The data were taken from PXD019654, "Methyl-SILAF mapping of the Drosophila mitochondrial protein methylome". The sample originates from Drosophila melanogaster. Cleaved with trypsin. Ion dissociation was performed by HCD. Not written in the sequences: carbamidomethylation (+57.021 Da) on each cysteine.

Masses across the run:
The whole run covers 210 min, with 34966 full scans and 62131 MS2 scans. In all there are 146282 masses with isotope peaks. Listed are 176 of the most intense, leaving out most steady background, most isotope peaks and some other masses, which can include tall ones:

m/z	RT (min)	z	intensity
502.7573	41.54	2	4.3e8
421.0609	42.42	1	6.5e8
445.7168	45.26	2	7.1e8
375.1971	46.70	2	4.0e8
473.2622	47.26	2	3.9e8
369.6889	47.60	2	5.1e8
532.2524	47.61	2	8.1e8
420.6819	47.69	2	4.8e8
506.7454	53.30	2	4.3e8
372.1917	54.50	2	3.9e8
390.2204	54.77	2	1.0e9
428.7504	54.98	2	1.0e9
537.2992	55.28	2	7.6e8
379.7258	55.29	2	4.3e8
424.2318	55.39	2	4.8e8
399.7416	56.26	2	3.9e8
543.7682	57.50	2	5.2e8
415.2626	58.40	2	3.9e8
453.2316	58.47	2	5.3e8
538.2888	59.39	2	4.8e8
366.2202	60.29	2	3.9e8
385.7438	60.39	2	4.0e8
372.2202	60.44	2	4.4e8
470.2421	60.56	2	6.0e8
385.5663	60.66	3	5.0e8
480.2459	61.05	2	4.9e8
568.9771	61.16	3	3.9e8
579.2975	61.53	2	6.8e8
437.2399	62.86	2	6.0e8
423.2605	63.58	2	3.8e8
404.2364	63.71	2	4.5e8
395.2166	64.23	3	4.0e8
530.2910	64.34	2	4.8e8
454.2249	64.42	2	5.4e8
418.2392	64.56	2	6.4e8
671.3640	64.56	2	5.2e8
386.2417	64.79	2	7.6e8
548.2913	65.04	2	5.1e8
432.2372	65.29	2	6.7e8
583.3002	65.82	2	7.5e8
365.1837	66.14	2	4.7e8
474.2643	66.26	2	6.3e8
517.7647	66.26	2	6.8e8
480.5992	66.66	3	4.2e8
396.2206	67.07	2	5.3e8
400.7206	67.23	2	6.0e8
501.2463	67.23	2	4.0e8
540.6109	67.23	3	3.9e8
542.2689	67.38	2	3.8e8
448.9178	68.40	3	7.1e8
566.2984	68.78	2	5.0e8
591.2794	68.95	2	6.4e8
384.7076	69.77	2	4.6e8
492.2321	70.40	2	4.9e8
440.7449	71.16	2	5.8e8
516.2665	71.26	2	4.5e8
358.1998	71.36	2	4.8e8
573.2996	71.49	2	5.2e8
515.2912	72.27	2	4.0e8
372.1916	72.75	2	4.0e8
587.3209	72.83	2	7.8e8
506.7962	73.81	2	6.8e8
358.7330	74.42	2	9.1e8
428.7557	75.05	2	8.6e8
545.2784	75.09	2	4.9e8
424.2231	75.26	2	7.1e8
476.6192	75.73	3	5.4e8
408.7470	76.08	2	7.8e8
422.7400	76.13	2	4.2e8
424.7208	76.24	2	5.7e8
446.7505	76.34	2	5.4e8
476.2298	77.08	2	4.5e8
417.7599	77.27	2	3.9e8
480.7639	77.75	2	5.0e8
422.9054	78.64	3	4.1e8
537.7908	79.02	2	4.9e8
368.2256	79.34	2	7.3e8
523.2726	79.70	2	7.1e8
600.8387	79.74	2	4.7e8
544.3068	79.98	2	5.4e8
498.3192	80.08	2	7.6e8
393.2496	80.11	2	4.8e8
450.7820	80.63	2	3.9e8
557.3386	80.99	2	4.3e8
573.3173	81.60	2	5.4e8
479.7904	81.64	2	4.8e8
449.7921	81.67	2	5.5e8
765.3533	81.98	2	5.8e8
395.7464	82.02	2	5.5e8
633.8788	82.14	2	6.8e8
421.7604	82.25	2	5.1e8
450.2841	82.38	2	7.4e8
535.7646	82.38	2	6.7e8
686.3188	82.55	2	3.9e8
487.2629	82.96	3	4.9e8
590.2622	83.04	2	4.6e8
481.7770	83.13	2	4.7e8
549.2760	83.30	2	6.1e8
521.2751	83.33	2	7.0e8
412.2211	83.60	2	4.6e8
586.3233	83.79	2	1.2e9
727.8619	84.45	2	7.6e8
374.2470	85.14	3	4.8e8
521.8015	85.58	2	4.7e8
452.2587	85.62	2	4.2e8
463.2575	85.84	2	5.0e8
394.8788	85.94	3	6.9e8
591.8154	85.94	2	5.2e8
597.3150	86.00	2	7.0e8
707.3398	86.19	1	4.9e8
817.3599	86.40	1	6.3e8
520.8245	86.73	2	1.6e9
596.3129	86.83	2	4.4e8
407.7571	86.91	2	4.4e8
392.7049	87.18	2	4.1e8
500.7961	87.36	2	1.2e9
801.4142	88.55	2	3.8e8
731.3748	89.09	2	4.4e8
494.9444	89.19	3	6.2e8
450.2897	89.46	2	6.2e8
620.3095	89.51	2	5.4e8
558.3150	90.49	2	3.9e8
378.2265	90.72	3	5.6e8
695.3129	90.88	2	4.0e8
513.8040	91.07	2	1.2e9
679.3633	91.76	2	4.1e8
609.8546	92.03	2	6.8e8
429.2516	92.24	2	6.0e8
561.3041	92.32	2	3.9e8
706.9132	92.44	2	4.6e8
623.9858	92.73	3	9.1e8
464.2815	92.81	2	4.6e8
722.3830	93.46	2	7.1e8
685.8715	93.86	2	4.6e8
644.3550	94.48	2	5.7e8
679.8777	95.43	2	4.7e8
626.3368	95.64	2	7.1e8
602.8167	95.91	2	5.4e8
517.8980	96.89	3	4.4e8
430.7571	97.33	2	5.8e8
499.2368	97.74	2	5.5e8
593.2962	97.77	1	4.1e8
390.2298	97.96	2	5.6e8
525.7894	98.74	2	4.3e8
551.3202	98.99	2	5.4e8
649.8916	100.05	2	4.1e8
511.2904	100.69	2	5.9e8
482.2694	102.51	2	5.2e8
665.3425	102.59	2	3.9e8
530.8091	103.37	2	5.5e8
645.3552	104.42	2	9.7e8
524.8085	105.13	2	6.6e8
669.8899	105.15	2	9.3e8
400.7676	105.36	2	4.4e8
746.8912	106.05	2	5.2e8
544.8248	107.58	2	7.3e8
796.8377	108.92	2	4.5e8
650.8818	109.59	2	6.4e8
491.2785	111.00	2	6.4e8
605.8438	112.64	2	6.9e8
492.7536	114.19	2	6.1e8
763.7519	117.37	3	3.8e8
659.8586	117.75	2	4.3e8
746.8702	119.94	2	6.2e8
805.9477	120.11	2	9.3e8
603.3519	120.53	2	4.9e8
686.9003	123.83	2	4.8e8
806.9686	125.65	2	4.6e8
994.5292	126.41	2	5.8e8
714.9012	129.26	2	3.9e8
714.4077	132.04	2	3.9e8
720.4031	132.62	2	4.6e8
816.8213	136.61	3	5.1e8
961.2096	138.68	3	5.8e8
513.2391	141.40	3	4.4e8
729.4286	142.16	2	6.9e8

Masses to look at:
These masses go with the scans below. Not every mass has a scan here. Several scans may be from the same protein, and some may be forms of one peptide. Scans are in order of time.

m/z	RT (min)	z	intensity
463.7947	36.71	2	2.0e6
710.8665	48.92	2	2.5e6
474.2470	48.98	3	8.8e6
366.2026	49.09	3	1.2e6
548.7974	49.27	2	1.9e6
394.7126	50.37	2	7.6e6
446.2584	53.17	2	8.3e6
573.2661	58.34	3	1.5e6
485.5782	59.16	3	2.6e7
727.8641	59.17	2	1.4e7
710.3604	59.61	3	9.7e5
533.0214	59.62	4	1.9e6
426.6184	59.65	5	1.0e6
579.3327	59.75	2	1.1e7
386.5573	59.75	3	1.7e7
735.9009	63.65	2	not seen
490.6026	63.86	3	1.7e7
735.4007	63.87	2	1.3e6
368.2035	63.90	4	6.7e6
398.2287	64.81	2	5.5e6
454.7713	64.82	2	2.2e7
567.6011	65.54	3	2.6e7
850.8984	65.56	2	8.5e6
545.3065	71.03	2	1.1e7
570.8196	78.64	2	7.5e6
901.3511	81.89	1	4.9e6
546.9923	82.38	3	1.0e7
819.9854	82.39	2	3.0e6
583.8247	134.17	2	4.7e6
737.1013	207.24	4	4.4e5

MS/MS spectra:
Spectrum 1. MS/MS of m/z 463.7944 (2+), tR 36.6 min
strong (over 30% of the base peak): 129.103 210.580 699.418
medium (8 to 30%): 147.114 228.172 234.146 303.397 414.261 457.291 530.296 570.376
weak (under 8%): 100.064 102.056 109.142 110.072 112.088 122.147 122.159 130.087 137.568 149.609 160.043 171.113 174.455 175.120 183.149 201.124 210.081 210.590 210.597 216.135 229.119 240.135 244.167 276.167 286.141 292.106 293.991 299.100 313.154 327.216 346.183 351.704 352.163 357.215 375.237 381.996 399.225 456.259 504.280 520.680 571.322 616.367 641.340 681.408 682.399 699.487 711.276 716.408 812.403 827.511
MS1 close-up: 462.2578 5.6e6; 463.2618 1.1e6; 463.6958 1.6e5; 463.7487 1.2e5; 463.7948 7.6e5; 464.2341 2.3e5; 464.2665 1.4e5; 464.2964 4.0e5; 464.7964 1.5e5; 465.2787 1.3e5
First choice: VKELGRPK (95%)
Protein: Mitochondrial transcription factor A, isoform B (TFAM, Q86BR8)
Assigned peaks:
m/z 102.06: E immonium
m/z 112.09: R-NH3 immonium
m/z 129.10: y1-H2O+
m/z 130.09: y1-NH3+
m/z 147.11: y1+
m/z 228.17: b2+
m/z 244.17: y2+
m/z 327.22: int LGR
m/z 357.22: b3+
m/z 414.26: y7++
m/z 456.26: int ELGR
m/z 457.29: y4+
m/z 570.38: y5+
m/z 681.41: y6-H2O+
m/z 699.42: y6+
m/z 827.51: y7+

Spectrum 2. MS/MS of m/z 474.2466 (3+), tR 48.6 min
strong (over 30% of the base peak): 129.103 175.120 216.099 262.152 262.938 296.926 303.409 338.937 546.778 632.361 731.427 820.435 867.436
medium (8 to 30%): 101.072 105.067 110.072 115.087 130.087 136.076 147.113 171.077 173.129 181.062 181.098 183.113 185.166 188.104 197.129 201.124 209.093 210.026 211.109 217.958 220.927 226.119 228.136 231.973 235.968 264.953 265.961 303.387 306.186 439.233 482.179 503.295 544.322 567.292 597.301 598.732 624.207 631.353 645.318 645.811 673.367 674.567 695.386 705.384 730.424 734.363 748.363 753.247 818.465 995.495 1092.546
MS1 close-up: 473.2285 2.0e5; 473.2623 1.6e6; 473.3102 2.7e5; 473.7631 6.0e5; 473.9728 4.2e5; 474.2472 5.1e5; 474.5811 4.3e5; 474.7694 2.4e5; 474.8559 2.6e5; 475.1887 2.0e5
First choice: INTPQGDKQTYR (99%)
Protein: Mitochondrial transcription factor A, isoform B (TFAM, Q86BR8)
Assigned peaks:
m/z 101.07: Q immonium
m/z 136.08: Y immonium
m/z 175.12: y1+
m/z 211.11: b2-NH3+
m/z 228.14: b2+
m/z 439.23: y3+
m/z 546.78: y9++
m/z 567.29: y4+
m/z 597.30: y10++
m/z 645.32: y11-H2O++
m/z 645.81: y11-NH3++
m/z 695.39: y5+
m/z 867.44: y7+
m/z 995.50: y8+
m/z 1092.55: y9+

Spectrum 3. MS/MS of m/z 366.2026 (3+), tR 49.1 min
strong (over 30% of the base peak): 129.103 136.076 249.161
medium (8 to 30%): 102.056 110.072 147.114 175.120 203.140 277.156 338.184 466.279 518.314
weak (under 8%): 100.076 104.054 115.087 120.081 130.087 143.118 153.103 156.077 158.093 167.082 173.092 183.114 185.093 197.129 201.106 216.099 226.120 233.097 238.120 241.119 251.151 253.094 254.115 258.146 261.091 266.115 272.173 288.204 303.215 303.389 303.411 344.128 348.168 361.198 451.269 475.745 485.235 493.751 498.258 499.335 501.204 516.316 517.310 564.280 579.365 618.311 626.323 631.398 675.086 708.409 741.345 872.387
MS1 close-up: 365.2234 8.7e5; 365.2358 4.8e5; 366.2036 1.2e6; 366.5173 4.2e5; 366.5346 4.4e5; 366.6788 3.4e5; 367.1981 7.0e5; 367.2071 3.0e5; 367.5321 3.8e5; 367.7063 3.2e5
First choice: KEMELYRK (90%)
Protein: Mitochondrial transcription factor A, isoform B (TFAM, Q86BR8)
Assigned peaks:
m/z 102.06: E immonium
m/z 104.05: M immonium
m/z 129.10: y1-H2O+
m/z 130.09: y1-NH3+
m/z 136.08: Y immonium
m/z 147.11: y1+
m/z 241.12: b2-NH3+
m/z 258.15: b2+
m/z 303.22: y2+
m/z 466.28: y3+
m/z 475.75: b7++
m/z 501.20: b4-NH3+
m/z 579.37: y4+
m/z 708.41: y5+

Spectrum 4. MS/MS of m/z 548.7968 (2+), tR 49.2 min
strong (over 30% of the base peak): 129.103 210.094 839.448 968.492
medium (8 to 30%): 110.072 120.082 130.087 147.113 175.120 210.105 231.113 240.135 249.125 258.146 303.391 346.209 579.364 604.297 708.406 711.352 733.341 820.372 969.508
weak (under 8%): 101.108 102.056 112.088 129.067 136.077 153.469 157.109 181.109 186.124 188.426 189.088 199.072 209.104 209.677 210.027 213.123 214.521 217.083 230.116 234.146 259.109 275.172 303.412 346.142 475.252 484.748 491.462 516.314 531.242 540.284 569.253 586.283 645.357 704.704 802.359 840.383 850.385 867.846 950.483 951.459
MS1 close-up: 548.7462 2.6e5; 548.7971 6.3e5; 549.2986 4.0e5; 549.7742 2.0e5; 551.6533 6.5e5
Same neutral mass as scan 3, in a different charge state and at about the same time. Recurring here: scan 3's b2+, y1+, y4+ and y5+.
First choice: KEMELYRK (99%)
Protein: Mitochondrial transcription factor A, isoform B (TFAM, Q86BR8)
Assigned peaks:
m/z 101.11: a1+
m/z 102.06: E immonium
m/z 112.09: R-NH3 immonium
m/z 129.10: y1-H2O+
m/z 130.09: y1-NH3+
m/z 136.08: Y immonium
m/z 147.11: y1+
m/z 240.14: b2-H2O+
m/z 258.15: b2+
m/z 484.75: y7++
m/z 540.28: precursor-NH3++
m/z 579.36: y4+
m/z 708.41: y5+
m/z 839.45: y6+
m/z 950.48: b7+
m/z 951.46: y7-NH3+
m/z 968.49: y7+
Probably co-isolated: EFSEEEAQK [z=2] - y2+ 275.17, y3+ 346.21, y4+ 475.25, y5+ 604.30, y6+ 733.34, y7+ 820.37

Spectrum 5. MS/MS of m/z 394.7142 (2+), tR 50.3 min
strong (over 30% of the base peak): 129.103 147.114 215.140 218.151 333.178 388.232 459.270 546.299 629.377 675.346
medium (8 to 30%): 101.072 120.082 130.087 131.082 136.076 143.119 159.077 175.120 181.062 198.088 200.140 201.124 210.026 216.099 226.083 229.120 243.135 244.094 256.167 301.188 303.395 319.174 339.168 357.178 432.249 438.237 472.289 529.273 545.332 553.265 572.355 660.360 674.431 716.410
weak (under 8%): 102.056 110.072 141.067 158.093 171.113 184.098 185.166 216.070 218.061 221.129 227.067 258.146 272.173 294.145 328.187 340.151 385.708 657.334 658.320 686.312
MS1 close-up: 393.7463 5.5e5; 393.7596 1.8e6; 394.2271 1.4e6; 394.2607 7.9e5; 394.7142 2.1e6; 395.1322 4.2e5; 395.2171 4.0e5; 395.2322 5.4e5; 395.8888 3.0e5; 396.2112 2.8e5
First choice: QDLVDAK (99%)
Protein: Mitochondrial transcription factor A, isoform B (TFAM, Q86BR8)
Assigned peaks:
m/z 101.07: a1+
m/z 129.10: y1-H2O+
m/z 130.09: y1-NH3+
m/z 147.11: y1+
m/z 200.14: y2-H2O+
m/z 201.12: y2-NH3+
m/z 216.10: a2+
m/z 218.15: y2+
m/z 226.08: b2-H2O+
m/z 227.07: b2-NH3+
m/z 244.09: b2+
m/z 328.19: int DLV
m/z 333.18: y3+
m/z 339.17: b3-H2O+
m/z 340.15: b3-NH3+
m/z 357.18: b3+
m/z 385.71: precursor-H2O++
m/z 432.25: y4+
m/z 438.24: b4-H2O+
m/z 545.33: y5+
m/z 553.27: b5-H2O+
m/z 660.36: y6+

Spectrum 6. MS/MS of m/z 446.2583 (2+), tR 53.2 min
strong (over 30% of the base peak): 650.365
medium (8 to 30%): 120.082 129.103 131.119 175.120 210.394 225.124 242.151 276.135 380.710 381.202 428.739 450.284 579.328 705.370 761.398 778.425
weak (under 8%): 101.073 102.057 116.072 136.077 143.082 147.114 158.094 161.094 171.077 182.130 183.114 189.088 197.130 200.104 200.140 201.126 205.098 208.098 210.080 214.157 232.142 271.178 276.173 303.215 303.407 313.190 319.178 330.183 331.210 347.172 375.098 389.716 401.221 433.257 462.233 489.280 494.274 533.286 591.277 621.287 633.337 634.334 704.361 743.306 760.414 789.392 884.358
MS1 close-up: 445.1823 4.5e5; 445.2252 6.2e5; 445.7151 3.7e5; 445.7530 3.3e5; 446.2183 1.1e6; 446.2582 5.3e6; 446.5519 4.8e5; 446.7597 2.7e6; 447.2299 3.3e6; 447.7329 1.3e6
First choice: LQAEFKR (99%)
Protein: Mitochondrial transcription factor A, isoform B (TFAM, Q86BR8)
Assigned peaks:
m/z 101.07: Q immonium
m/z 102.06: E immonium
m/z 120.08: F immonium
m/z 158.09: y1-NH3+
m/z 175.12: y1+
m/z 200.10: int QA
m/z 214.16: a2+
m/z 225.12: b2-NH3+
m/z 242.15: b2+
m/z 276.17: int FK
m/z 303.22: y2+
m/z 313.19: b3+
m/z 380.71: y6-H2O++
m/z 381.20: y6-NH3++
m/z 389.72: y6++
m/z 433.26: y3-NH3+
m/z 450.28: y3+
m/z 579.33: y4+
m/z 633.34: y5-NH3+
m/z 650.37: y5+
m/z 760.41: y6-H2O+
m/z 761.40: y6-NH3+
m/z 778.43: y6+

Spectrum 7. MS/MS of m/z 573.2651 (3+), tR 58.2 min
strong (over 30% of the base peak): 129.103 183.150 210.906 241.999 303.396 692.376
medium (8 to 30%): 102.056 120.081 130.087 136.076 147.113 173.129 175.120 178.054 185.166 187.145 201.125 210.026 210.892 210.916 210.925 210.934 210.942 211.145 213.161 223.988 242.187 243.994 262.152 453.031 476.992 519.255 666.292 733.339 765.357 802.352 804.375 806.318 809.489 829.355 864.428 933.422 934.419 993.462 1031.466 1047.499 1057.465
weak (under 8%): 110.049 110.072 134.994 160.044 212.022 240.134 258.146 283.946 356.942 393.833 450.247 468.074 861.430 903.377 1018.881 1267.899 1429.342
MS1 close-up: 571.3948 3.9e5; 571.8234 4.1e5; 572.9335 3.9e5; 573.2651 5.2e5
First choice: LSDSEKEVYM(ox)QESR via the M+1 peak (90%)
Protein: Mitochondrial transcription factor A, isoform B (TFAM, Q86BR8)
Assigned peaks:
m/z 102.06: E immonium
m/z 136.08: Y immonium
m/z 173.13: a2+
m/z 175.12: y1+
m/z 201.13: b2+
m/z 262.15: y2+
m/z 519.26: y4+
m/z 666.29: y5+
m/z 765.36: y6-CH4SO+
m/z 802.35: y13++
m/z 829.36: y6+
m/z 864.43: y7-CH4SO+
m/z 993.46: y8-CH4SO+
m/z 1057.47: y8+

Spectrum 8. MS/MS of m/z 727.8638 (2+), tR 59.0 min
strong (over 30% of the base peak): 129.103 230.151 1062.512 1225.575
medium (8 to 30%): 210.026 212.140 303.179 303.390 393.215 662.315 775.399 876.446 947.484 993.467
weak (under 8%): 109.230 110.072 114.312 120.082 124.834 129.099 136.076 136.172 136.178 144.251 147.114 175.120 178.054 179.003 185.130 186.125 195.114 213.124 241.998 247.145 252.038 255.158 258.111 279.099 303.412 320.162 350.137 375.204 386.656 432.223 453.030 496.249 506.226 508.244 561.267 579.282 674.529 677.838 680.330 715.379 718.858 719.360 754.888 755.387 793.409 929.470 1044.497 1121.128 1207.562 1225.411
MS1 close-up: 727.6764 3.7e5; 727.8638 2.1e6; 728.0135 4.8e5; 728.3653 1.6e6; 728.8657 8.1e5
First choice: TKYDATLTEEQR (99%)
Protein: Mitochondrial transcription factor A, isoform B (TFAM, Q86BR8)
Assigned peaks:
m/z 136.08: Y immonium
m/z 175.12: y1+
m/z 212.14: b2-H2O+
m/z 213.12: b2-NH3+
m/z 230.15: b2+
m/z 258.11: int EQ
m/z 279.10: int YD
m/z 303.18: y2+
m/z 350.14: int YDA
m/z 375.20: b3-H2O+
m/z 393.22: b3+
m/z 432.22: y3+
m/z 508.24: b4+
m/z 561.27: y4+
m/z 579.28: b5+
m/z 662.32: y5+
m/z 680.33: b6+
m/z 718.86: precursor-H2O++
m/z 719.36: precursor-H2O++ isotope
m/z 775.40: y6+
m/z 793.41: b7+
m/z 876.45: y7+
m/z 929.47: y8-H2O+
m/z 947.48: y8+
m/z 1044.50: y9-H2O+
m/z 1062.51: y9+
m/z 1207.56: y10-H2O+
m/z 1225.58: y10+

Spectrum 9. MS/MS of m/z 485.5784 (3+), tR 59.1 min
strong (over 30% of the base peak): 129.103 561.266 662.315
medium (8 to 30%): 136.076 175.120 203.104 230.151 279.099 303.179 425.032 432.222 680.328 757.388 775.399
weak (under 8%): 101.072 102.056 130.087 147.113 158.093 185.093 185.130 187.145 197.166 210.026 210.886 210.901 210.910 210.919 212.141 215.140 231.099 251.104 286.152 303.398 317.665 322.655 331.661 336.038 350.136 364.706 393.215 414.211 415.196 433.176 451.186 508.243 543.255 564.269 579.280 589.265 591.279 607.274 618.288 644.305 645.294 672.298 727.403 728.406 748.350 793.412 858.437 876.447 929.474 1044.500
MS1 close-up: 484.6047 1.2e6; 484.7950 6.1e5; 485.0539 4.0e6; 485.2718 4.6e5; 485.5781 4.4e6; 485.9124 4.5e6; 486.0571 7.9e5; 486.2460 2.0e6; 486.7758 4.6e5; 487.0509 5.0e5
Same neutral mass as scan 8, in a different charge state and at about the same time. Recurring here: that scan's b7+, y1+, y2+, y3+, y4+, y5+, y6+ and y7+.
First choice: TKYDATLTEEQR (95%)
Protein: Mitochondrial transcription factor A, isoform B (TFAM, Q86BR8)
Assigned peaks:
m/z 101.07: Q immonium
m/z 102.06: E immonium
m/z 136.08: Y immonium
m/z 158.09: y1-NH3+
m/z 175.12: y1+
m/z 187.15: int TL-CO
m/z 203.10: int TE-CO
m/z 212.14: b2-H2O+
m/z 215.14: int TL
m/z 230.15: b2+
m/z 231.10: int TE
m/z 251.10: int YD-CO
m/z 279.10: int YD
m/z 286.15: y2-NH3+
m/z 303.18: y2+
m/z 322.66: y5-H2O++
m/z 331.66: y5++
m/z 350.14: int YDA
m/z 393.22: b3+
m/z 414.21: y3-H2O+
m/z 415.20: y3-NH3+
m/z 432.22: y3+
m/z 451.19: int YDAT
m/z 508.24: b4+
m/z 543.26: y4-H2O+
m/z 561.27: y4+
m/z 579.28: b5+
m/z 644.31: y5-H2O+
m/z 662.32: y5+
m/z 680.33: b6+
m/z 757.39: y6-H2O+
m/z 775.40: y6+
m/z 793.41: b7+
m/z 858.44: y7-H2O+
m/z 876.45: y7+
m/z 929.47: y8-H2O+
m/z 1044.50: y9-H2O+

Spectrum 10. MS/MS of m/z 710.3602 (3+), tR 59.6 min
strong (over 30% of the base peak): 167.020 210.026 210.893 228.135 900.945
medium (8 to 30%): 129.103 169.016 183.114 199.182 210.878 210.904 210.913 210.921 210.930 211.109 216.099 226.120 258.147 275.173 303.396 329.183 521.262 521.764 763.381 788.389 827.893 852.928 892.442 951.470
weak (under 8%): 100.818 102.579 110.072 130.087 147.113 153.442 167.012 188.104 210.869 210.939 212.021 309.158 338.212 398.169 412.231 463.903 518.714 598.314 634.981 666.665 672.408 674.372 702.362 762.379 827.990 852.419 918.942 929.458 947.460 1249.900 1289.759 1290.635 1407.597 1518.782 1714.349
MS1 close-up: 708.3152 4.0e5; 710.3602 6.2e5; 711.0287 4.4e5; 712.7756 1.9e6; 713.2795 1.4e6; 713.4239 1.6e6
Compared with scan 2, this peptide measures about 708.34 Da heavier. Shared peaks include that scan's b2+. Shifted by that mass, divided by the ion's charge: that scan's y9++ to 900.95 (y14++ here), y10++ to 951.47 (y15++ here).
First choice: INTPQGDKQTYREWHQK (99%)
Protein: Mitochondrial transcription factor A, isoform B (TFAM, Q86BR8)
Assigned peaks:
m/z 110.07: H immonium
m/z 129.10: y1-H2O+
m/z 130.09: y1-NH3+
m/z 147.11: y1+
m/z 211.11: b2-NH3+
m/z 228.14: b2+
m/z 258.15: y2-NH3+
m/z 275.17: y2+
m/z 329.18: b3+
m/z 398.17: int PQGD
m/z 412.23: y3+
m/z 598.31: y4+
m/z 702.36: y10++
m/z 788.39: y12++
m/z 852.42: y13++
m/z 852.93: y13++ isotope
m/z 900.95: y14++
m/z 918.94: b15-H2O++
m/z 951.47: y15++

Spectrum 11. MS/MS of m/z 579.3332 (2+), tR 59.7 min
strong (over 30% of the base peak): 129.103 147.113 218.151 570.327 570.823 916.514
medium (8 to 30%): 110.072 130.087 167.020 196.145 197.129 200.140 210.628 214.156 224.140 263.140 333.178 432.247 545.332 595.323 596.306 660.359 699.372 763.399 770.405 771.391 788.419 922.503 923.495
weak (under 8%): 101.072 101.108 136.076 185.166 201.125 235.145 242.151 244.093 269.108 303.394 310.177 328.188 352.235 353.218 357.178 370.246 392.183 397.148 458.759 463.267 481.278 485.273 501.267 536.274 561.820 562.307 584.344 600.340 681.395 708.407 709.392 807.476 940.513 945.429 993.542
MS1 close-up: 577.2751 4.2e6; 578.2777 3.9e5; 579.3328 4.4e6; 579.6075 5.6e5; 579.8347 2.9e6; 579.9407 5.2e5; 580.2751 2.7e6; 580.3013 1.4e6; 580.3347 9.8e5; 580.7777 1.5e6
Against scan 5, the neutral mass is about 369.24 Da heavier. Recurring here: scan 5's y1+, y2+, y3+, y4+, y5+ and y6+.
First choice: QLKQDLVDAK (99%)
Protein: Mitochondrial transcription factor A, isoform B (TFAM, Q86BR8)
Assigned peaks:
m/z 101.07: a1+
m/z 101.11: K immonium
m/z 129.10: y1-H2O+
m/z 130.09: y1-NH3+
m/z 147.11: y1+
m/z 200.14: y2-H2O+
m/z 201.13: y2-NH3+
m/z 214.16: a2+
m/z 218.15: y2+
m/z 224.14: b2-H2O+
m/z 242.15: b2+
m/z 244.09: int QD
m/z 328.19: int DLV
m/z 333.18: y3+
m/z 352.24: b3-H2O+
m/z 353.22: b3-NH3+
m/z 357.18: int QDL
m/z 370.25: b3+
m/z 432.25: y4+
m/z 458.76: y8++
m/z 481.28: b4-NH3+
m/z 485.27: int LKQD
m/z 545.33: y5+
m/z 570.33: precursor-H2O++
m/z 570.82: precursor-NH3++
m/z 595.32: b5-H2O+
m/z 596.31: b5-NH3+
m/z 660.36: y6+
m/z 708.41: b6-H2O+
m/z 709.39: b6-NH3+
m/z 770.41: y7-H2O+
m/z 771.39: y7-NH3+
m/z 788.42: y7+
m/z 807.48: b7-H2O+
m/z 916.51: y8+
m/z 922.50: b8-H2O+
m/z 923.50: b8-NH3+
m/z 940.51: b8+
m/z 993.54: b9-H2O+

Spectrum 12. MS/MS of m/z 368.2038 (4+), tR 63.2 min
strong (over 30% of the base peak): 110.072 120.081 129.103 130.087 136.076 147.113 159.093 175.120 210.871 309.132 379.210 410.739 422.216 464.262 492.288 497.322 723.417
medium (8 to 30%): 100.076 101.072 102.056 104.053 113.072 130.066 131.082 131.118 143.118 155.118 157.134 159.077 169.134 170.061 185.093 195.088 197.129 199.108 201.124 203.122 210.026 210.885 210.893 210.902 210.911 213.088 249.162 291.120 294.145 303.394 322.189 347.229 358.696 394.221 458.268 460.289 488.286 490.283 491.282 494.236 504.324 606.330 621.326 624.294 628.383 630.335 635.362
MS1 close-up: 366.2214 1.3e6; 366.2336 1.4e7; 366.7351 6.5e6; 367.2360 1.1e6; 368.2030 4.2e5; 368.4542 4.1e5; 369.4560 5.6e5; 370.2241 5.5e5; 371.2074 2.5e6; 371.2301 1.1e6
First choice: HGNLIDPPEPKPR (99%)
Protein: Mitochondrial transcription factor A, isoform B (TFAM, Q86BR8)
Assigned peaks:
m/z 102.06: E immonium
m/z 110.07: H immonium
m/z 175.12: y1+
m/z 195.09: b2+
m/z 249.16: y4++
m/z 291.12: b3-H2O+
m/z 309.13: b3+
m/z 394.22: a4+
m/z 410.74: y7++
m/z 422.22: b4+
m/z 497.32: y4+
m/z 723.42: y6+

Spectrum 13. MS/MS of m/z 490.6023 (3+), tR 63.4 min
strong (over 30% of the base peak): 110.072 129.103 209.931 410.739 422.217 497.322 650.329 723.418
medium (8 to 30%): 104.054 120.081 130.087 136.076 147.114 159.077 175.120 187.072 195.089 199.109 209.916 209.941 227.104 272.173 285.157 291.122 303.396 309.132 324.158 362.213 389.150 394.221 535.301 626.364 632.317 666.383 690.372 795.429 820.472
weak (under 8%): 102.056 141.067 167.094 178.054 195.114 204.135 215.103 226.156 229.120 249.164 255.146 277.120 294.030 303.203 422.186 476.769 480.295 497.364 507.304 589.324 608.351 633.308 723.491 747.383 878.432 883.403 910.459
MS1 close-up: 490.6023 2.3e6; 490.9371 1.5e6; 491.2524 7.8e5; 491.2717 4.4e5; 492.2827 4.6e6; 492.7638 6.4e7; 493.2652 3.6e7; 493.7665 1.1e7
Same neutral mass as scan 12, in a different charge state and at about the same time. The peaks in common include scan 12's b2+, b3+, b4+, y1+, y4+, y4++, y6+ and y7++.
First choice: HGNLIDPPEPKPR (99%)
Protein: Mitochondrial transcription factor A, isoform B (TFAM, Q86BR8)
Assigned peaks:
m/z 102.06: E immonium
m/z 110.07: H immonium
m/z 167.09: a2+
m/z 175.12: y1+
m/z 195.09: b2+
m/z 195.11: int PP
m/z 199.11: int PE-CO
m/z 226.16: int PK
m/z 227.10: int PE
m/z 229.12: int ID
m/z 249.16: y4++
m/z 255.15: y2-NH3+
m/z 272.17: y2+
m/z 285.16: int GNL
m/z 291.12: b3-H2O+
m/z 309.13: b3+
m/z 324.16: int PPE
m/z 362.21: y6++
m/z 394.22: a4+
m/z 410.74: y7++
m/z 422.22: b4+
m/z 480.30: y4-NH3+
m/z 497.32: y4+
m/z 507.30: a5+
m/z 535.30: b5+
m/z 608.35: y5-H2O+
m/z 626.36: y5+
m/z 632.32: b6-H2O+
m/z 633.31: b6-NH3+
m/z 650.33: b6+
m/z 723.42: y6+
m/z 747.38: b7+
m/z 820.47: y7+

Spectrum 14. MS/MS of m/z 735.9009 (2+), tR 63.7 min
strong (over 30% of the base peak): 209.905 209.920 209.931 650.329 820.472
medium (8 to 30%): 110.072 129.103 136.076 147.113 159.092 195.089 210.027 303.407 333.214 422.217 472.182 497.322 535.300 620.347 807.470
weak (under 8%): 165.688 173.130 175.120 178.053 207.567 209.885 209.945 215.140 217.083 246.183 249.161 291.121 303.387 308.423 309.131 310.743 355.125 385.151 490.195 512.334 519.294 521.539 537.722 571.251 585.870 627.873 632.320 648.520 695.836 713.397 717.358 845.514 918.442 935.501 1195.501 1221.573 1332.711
First choice: HGNLIDPPEPKPR via the M+1 peak (99%)
Protein: Mitochondrial transcription factor A, isoform B (TFAM, Q86BR8)
Assigned peaks:
m/z 110.07: H immonium
m/z 175.12: y1+
m/z 195.09: b2+
m/z 291.12: b3-H2O+
m/z 309.13: b3+
m/z 422.22: b4+
m/z 497.32: y4+
m/z 535.30: b5+
m/z 632.32: b6-H2O+
m/z 650.33: b6+
m/z 820.47: y7+
m/z 935.50: y8+

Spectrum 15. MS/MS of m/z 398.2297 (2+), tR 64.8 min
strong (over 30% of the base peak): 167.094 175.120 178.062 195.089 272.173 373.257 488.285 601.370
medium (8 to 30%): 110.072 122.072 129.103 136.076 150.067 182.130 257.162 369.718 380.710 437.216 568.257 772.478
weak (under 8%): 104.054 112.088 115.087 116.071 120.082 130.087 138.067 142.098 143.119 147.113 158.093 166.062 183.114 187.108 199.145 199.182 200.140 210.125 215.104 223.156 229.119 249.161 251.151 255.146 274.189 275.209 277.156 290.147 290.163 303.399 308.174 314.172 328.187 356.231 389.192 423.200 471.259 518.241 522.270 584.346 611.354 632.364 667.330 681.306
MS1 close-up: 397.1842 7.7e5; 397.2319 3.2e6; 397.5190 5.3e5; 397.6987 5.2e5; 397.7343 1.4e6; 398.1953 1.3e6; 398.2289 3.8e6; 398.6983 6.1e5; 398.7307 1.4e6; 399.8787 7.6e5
First choice: GHIDVVR (99%)
Protein: Mitochondrial transcription factor A, isoform B (TFAM, Q86BR8)
Assigned peaks:
m/z 110.07: H immonium
m/z 112.09: R-NH3 immonium
m/z 158.09: y1-NH3+
m/z 167.09: a2+
m/z 175.12: y1+
m/z 187.11: int DV-CO
m/z 195.09: b2+
m/z 199.15: int VV
m/z 215.10: int DV
m/z 223.16: int HI-CO
m/z 229.12: int ID
m/z 251.15: int HI
m/z 257.16: y2-NH3+
m/z 274.19: y2+
m/z 290.16: b3-H2O+
m/z 308.17: b3+
m/z 314.17: int DVV
m/z 328.19: int IDV
m/z 356.23: y3-NH3+
m/z 369.72: y6++
m/z 373.26: y3+
m/z 423.20: b4+
m/z 471.26: y4-NH3+
m/z 488.29: y4+
m/z 522.27: b5+
m/z 584.35: y5-NH3+
m/z 601.37: y5+

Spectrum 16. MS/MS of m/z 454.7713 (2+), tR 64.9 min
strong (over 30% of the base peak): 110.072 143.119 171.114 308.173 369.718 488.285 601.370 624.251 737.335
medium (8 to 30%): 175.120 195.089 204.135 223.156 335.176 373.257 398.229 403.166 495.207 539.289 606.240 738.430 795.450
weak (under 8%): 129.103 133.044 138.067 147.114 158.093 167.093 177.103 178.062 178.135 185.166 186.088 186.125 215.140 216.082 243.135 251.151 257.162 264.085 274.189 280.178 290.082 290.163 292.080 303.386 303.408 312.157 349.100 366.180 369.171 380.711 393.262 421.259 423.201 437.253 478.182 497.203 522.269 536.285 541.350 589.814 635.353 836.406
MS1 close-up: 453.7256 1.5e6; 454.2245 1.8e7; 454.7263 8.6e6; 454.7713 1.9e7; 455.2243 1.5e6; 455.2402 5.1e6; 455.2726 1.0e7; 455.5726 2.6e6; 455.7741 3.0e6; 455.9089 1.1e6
Against scan 15, this peptide measures about 113.08 Da heavier. The two peak together, so the shorter may have broken off the longer in the ion source. Recurring here: scan 15's y1+, y2+, y3+, y4+, y5+ and y6++. Shifted by that mass: scan 15's b2+ to 308.17 (b3+ here), b3+ to 421.26 (b4+ here), b4+ to 536.29 (b5+ here), b5+ to 635.35 (b6+ here).
First choice: LGHIDVVR (99%)
Protein: Mitochondrial transcription factor A, isoform B (TFAM, Q86BR8)
Assigned peaks:
m/z 110.07: H immonium
m/z 143.12: a2+
m/z 158.09: y1-NH3+
m/z 167.09: int GH-CO
m/z 171.11: b2+
m/z 175.12: y1+
m/z 195.09: int GH
m/z 223.16: int HI-CO
m/z 251.15: int HI
m/z 257.16: y2-NH3+
m/z 274.19: y2+
m/z 280.18: a3+
m/z 290.16: b3-H2O+
m/z 308.17: b3+
m/z 366.18: int HID
m/z 369.72: y6++
m/z 373.26: y3+
m/z 393.26: a4+
m/z 398.23: y7++
m/z 421.26: b4+
m/z 423.20: int GHID
m/z 488.29: y4+
m/z 536.29: b5+
m/z 601.37: y5+
m/z 635.35: b6+
m/z 738.43: y6+
m/z 795.45: y7+
Probably co-isolated: AVLECMGK [z=2] - y1+ 147.11, y2+ 204.14, y3+ 335.18, y4+ 495.21, y5+ 624.25, y6+ 737.34, y7+ 836.41

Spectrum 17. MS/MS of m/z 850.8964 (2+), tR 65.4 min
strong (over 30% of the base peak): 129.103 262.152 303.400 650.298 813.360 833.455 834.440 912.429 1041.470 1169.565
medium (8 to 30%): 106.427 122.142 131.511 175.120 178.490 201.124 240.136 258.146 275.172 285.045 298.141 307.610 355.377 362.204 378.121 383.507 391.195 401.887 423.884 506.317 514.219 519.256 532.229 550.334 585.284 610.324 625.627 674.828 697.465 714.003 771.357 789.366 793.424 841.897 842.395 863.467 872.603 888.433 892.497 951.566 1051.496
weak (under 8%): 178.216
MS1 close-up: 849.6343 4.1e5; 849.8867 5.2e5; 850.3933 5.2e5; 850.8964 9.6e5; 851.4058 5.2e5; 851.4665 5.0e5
First choice: LSDSEKEVYMQESR (99%)
Protein: Mitochondrial transcription factor A, isoform B (TFAM, Q86BR8)
Assigned peaks:
m/z 175.12: y1+
m/z 201.12: b2+
m/z 240.14: int EK-H2O
m/z 258.15: int EK
m/z 262.15: y2+
m/z 298.14: b3-H2O+
m/z 391.20: y3+
m/z 514.22: b5-H2O+
m/z 519.26: y4+
m/z 532.23: b5+
m/z 585.28: y9++
m/z 650.30: y5+
m/z 771.36: b7-H2O+
m/z 789.37: b7+
m/z 813.36: y6+
m/z 841.90: precursor-H2O++
m/z 842.40: precursor-H2O++ isotope
m/z 888.43: b8+
m/z 912.43: y7+
m/z 1041.47: y8+
m/z 1051.50: b9+
m/z 1169.57: y9+

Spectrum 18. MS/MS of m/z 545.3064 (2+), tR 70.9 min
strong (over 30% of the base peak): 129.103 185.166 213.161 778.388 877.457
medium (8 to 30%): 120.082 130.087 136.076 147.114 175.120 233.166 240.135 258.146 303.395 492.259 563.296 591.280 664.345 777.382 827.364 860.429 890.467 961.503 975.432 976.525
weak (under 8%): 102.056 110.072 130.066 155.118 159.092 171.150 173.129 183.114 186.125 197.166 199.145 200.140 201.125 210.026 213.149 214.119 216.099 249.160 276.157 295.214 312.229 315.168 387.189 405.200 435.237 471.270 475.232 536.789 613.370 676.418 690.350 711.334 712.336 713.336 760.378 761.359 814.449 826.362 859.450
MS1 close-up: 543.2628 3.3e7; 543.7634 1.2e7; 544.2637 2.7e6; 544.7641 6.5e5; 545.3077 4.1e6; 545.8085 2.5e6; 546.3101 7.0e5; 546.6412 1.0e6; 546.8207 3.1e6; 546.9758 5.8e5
First choice: KAISVWEEK (90%)
Protein: Mitochondrial transcription factor A, isoform B (TFAM, Q86BR8)
Assigned peaks:
m/z 102.06: E immonium
m/z 129.10: y1-H2O+
m/z 130.09: y1-NH3+
m/z 147.11: y1+
m/z 159.09: W immonium
m/z 183.11: b2-NH3+
m/z 200.14: b2+
m/z 258.15: y2-H2O+
m/z 276.16: y2+
m/z 295.21: b3-H2O+
m/z 387.19: y3-H2O+
m/z 405.20: y3+
m/z 536.79: precursor-NH3++
m/z 591.28: y4+
m/z 690.35: y5+
m/z 777.38: y6+
m/z 814.45: b7+
m/z 890.47: y7+
m/z 961.50: y8+
Probably co-isolated: IVVNTAGPYR [z=2] - y1+ 175.12, b2+ 213.16, b3+ 312.23, y3+ 435.24, y4+ 492.26, y5+ 563.30, y6+ 664.35, y7+ 778.39, y8+ 877.46, y9+ 976.53

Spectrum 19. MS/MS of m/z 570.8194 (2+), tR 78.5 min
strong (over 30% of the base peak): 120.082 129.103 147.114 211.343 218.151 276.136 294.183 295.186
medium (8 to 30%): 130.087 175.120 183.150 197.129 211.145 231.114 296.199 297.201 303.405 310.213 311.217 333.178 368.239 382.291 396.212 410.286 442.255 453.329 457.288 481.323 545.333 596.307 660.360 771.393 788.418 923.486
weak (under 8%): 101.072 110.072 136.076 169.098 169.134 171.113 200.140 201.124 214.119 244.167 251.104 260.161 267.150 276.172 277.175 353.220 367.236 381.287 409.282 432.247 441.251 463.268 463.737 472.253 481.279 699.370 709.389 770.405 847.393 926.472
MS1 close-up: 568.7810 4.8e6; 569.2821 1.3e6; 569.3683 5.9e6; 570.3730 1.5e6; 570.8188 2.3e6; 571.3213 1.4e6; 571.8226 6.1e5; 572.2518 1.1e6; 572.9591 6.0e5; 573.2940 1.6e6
Relative to scan 11, the neutral mass is about 17.03 Da lighter. The peaks in common include that scan's y1+, y2+, y3+, y4+, y5+, y6+ and y7+. Moved by the same mass: that scan's b3+ to 353.22, b8+ to 923.49.
First choice: (pyro)-QLKQDLVDAK (99%)
Protein: Mitochondrial transcription factor A, isoform B (TFAM, Q86BR8)
Assigned peaks:
m/z 101.07: Q immonium
m/z 129.10: y1-H2O+
m/z 130.09: y1-NH3+
m/z 147.11: y1+
m/z 197.13: a2+
m/z 200.14: y2-H2O+
m/z 201.12: y2-NH3+
m/z 218.15: y2+
m/z 333.18: y3+
m/z 353.22: b3+
m/z 432.25: y4+
m/z 463.27: b4-H2O+
m/z 481.28: b4+
m/z 545.33: y5+
m/z 596.31: b5+
m/z 660.36: y6+
m/z 709.39: b6+
m/z 770.41: y7-H2O+
m/z 771.39: y7-NH3+
m/z 788.42: y7+
m/z 923.49: b8+

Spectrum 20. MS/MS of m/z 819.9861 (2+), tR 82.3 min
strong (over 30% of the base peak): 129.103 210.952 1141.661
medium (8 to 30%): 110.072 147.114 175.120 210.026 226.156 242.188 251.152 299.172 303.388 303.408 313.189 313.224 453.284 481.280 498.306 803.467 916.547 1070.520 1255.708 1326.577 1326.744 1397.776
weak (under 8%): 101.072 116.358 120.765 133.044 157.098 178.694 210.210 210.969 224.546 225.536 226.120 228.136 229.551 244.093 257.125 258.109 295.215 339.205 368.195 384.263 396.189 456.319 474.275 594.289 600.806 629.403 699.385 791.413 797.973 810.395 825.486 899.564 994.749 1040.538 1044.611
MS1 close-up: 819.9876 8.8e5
First choice: LKAANPQITTVEVVR (99%)
Protein: Mitochondrial transcription factor A, isoform B (TFAM, Q86BR8)
Assigned peaks:
m/z 101.07: Q immonium
m/z 175.12: y1+
m/z 242.19: b2+
m/z 257.13: int AAN
m/z 295.22: b3-H2O+
m/z 313.22: b3+
m/z 339.21: int PQI
m/z 384.26: b4+
m/z 481.28: b5-NH3+
m/z 498.31: b5+
m/z 803.47: y7+
m/z 916.55: y8+
m/z 1044.61: y9+
m/z 1141.66: y10+
m/z 1255.71: y11+
m/z 1326.74: y12+
m/z 1397.78: y13+

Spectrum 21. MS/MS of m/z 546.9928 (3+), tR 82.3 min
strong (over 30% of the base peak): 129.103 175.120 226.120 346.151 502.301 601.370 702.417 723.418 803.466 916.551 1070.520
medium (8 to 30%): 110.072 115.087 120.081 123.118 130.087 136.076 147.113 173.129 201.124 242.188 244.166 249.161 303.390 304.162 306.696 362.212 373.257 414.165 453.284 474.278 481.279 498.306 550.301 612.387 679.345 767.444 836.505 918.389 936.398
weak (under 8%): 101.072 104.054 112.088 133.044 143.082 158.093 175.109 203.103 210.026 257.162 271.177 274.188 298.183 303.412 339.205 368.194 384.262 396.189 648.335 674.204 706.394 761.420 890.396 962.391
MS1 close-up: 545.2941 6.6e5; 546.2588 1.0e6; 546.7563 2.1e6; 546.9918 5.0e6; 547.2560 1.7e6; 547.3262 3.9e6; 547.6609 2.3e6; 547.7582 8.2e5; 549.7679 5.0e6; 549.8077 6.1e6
The same neutral mass as scan 20, in a different charge state and at about the same time. Shared peaks include that scan's b2+, b4+, b5+, y1+, y7+ and y8+.
First choice: LKAANPQITTVEVVR (98%)
Protein: Mitochondrial transcription factor A, isoform B (TFAM, Q86BR8)
Assigned peaks:
m/z 101.07: Q immonium
m/z 112.09: R-NH3 immonium
m/z 115.09: int AA-CO
m/z 143.08: int AA
m/z 158.09: y1-NH3+
m/z 173.13: int TV-CO
m/z 175.11: int TT-CO
m/z 175.12: y1+
m/z 201.12: int TV
m/z 203.10: int TT
m/z 226.12: int PQ
m/z 242.19: b2+
m/z 257.16: y2-NH3+
m/z 271.18: int KAA
m/z 274.19: y2+
m/z 298.18: b6++
m/z 339.21: int PQI
m/z 362.21: b7++
m/z 373.26: y3+
m/z 384.26: b4+
m/z 481.28: b5-NH3+
m/z 498.31: b5+
m/z 502.30: y4+
m/z 601.37: y5+
m/z 702.42: y6+
m/z 706.39: b7-NH3+
m/z 723.42: b7+
m/z 803.47: y7+
m/z 836.51: b8+
m/z 916.55: y8+

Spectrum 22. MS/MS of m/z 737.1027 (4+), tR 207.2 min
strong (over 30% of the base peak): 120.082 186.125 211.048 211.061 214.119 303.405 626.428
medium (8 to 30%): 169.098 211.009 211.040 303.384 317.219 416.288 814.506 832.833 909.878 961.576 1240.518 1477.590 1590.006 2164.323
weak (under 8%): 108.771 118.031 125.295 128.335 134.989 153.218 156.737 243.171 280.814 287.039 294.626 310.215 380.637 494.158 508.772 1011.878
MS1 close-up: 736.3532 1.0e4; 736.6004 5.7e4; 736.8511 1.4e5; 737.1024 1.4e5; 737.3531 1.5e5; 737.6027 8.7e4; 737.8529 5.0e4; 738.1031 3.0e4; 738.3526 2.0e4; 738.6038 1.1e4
First choice: no peptide assigned

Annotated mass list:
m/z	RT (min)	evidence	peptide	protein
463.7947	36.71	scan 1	VKELGRPK	TFAM
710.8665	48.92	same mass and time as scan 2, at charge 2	INTPQGDKQTYR	TFAM
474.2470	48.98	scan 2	INTPQGDKQTYR	TFAM
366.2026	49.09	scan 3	KEMELYRK	TFAM
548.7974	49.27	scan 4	KEMELYRK	TFAM
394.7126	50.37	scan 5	QDLVDAK	TFAM
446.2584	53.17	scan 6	LQAEFKR	TFAM
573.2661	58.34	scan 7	LSDSEKEVYM(ox)QESR via the M+1 peak	TFAM
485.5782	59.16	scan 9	TKYDATLTEEQR	TFAM
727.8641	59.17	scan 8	TKYDATLTEEQR	TFAM
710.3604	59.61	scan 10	INTPQGDKQTYREWHQK	TFAM
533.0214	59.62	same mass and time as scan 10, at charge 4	INTPQGDKQTYREWHQK	TFAM
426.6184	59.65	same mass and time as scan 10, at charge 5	INTPQGDKQTYREWHQK	TFAM
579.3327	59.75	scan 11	QLKQDLVDAK	TFAM
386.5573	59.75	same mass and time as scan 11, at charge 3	QLKQDLVDAK	TFAM
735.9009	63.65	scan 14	HGNLIDPPEPKPR via the M+1 peak	TFAM
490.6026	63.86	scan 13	HGNLIDPPEPKPR	TFAM
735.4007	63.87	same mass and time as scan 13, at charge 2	HGNLIDPPEPKPR	TFAM
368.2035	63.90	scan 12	HGNLIDPPEPKPR	TFAM
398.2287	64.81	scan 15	GHIDVVR	TFAM
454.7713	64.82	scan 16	LGHIDVVR	TFAM
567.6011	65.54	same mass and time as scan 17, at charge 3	LSDSEKEVYMQESR	TFAM
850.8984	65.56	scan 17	LSDSEKEVYMQESR	TFAM
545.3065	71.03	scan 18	KAISVWEEK	TFAM
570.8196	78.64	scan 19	(pyro)-QLKQDLVDAK	TFAM
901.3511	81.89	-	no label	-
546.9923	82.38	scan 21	LKAANPQITTVEVVR	TFAM
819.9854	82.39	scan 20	LKAANPQITTVEVVR	TFAM
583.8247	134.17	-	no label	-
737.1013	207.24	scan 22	no label	-

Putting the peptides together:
- Scans 1, 2, 3, 4, 5, 6, 7, 8, 9, 10, 11, 12, 13, 14, 15, 16, 17, 18, 19, 20 and 21: 14 peptides of Mitochondrial transcription factor A, isoform B (TFAM, Q86BR8). These scans cover residues 96-110, 127-133, 143-154, 159-168, 177-184, 199-215, 223-252 and 256-276 of its 284 residues.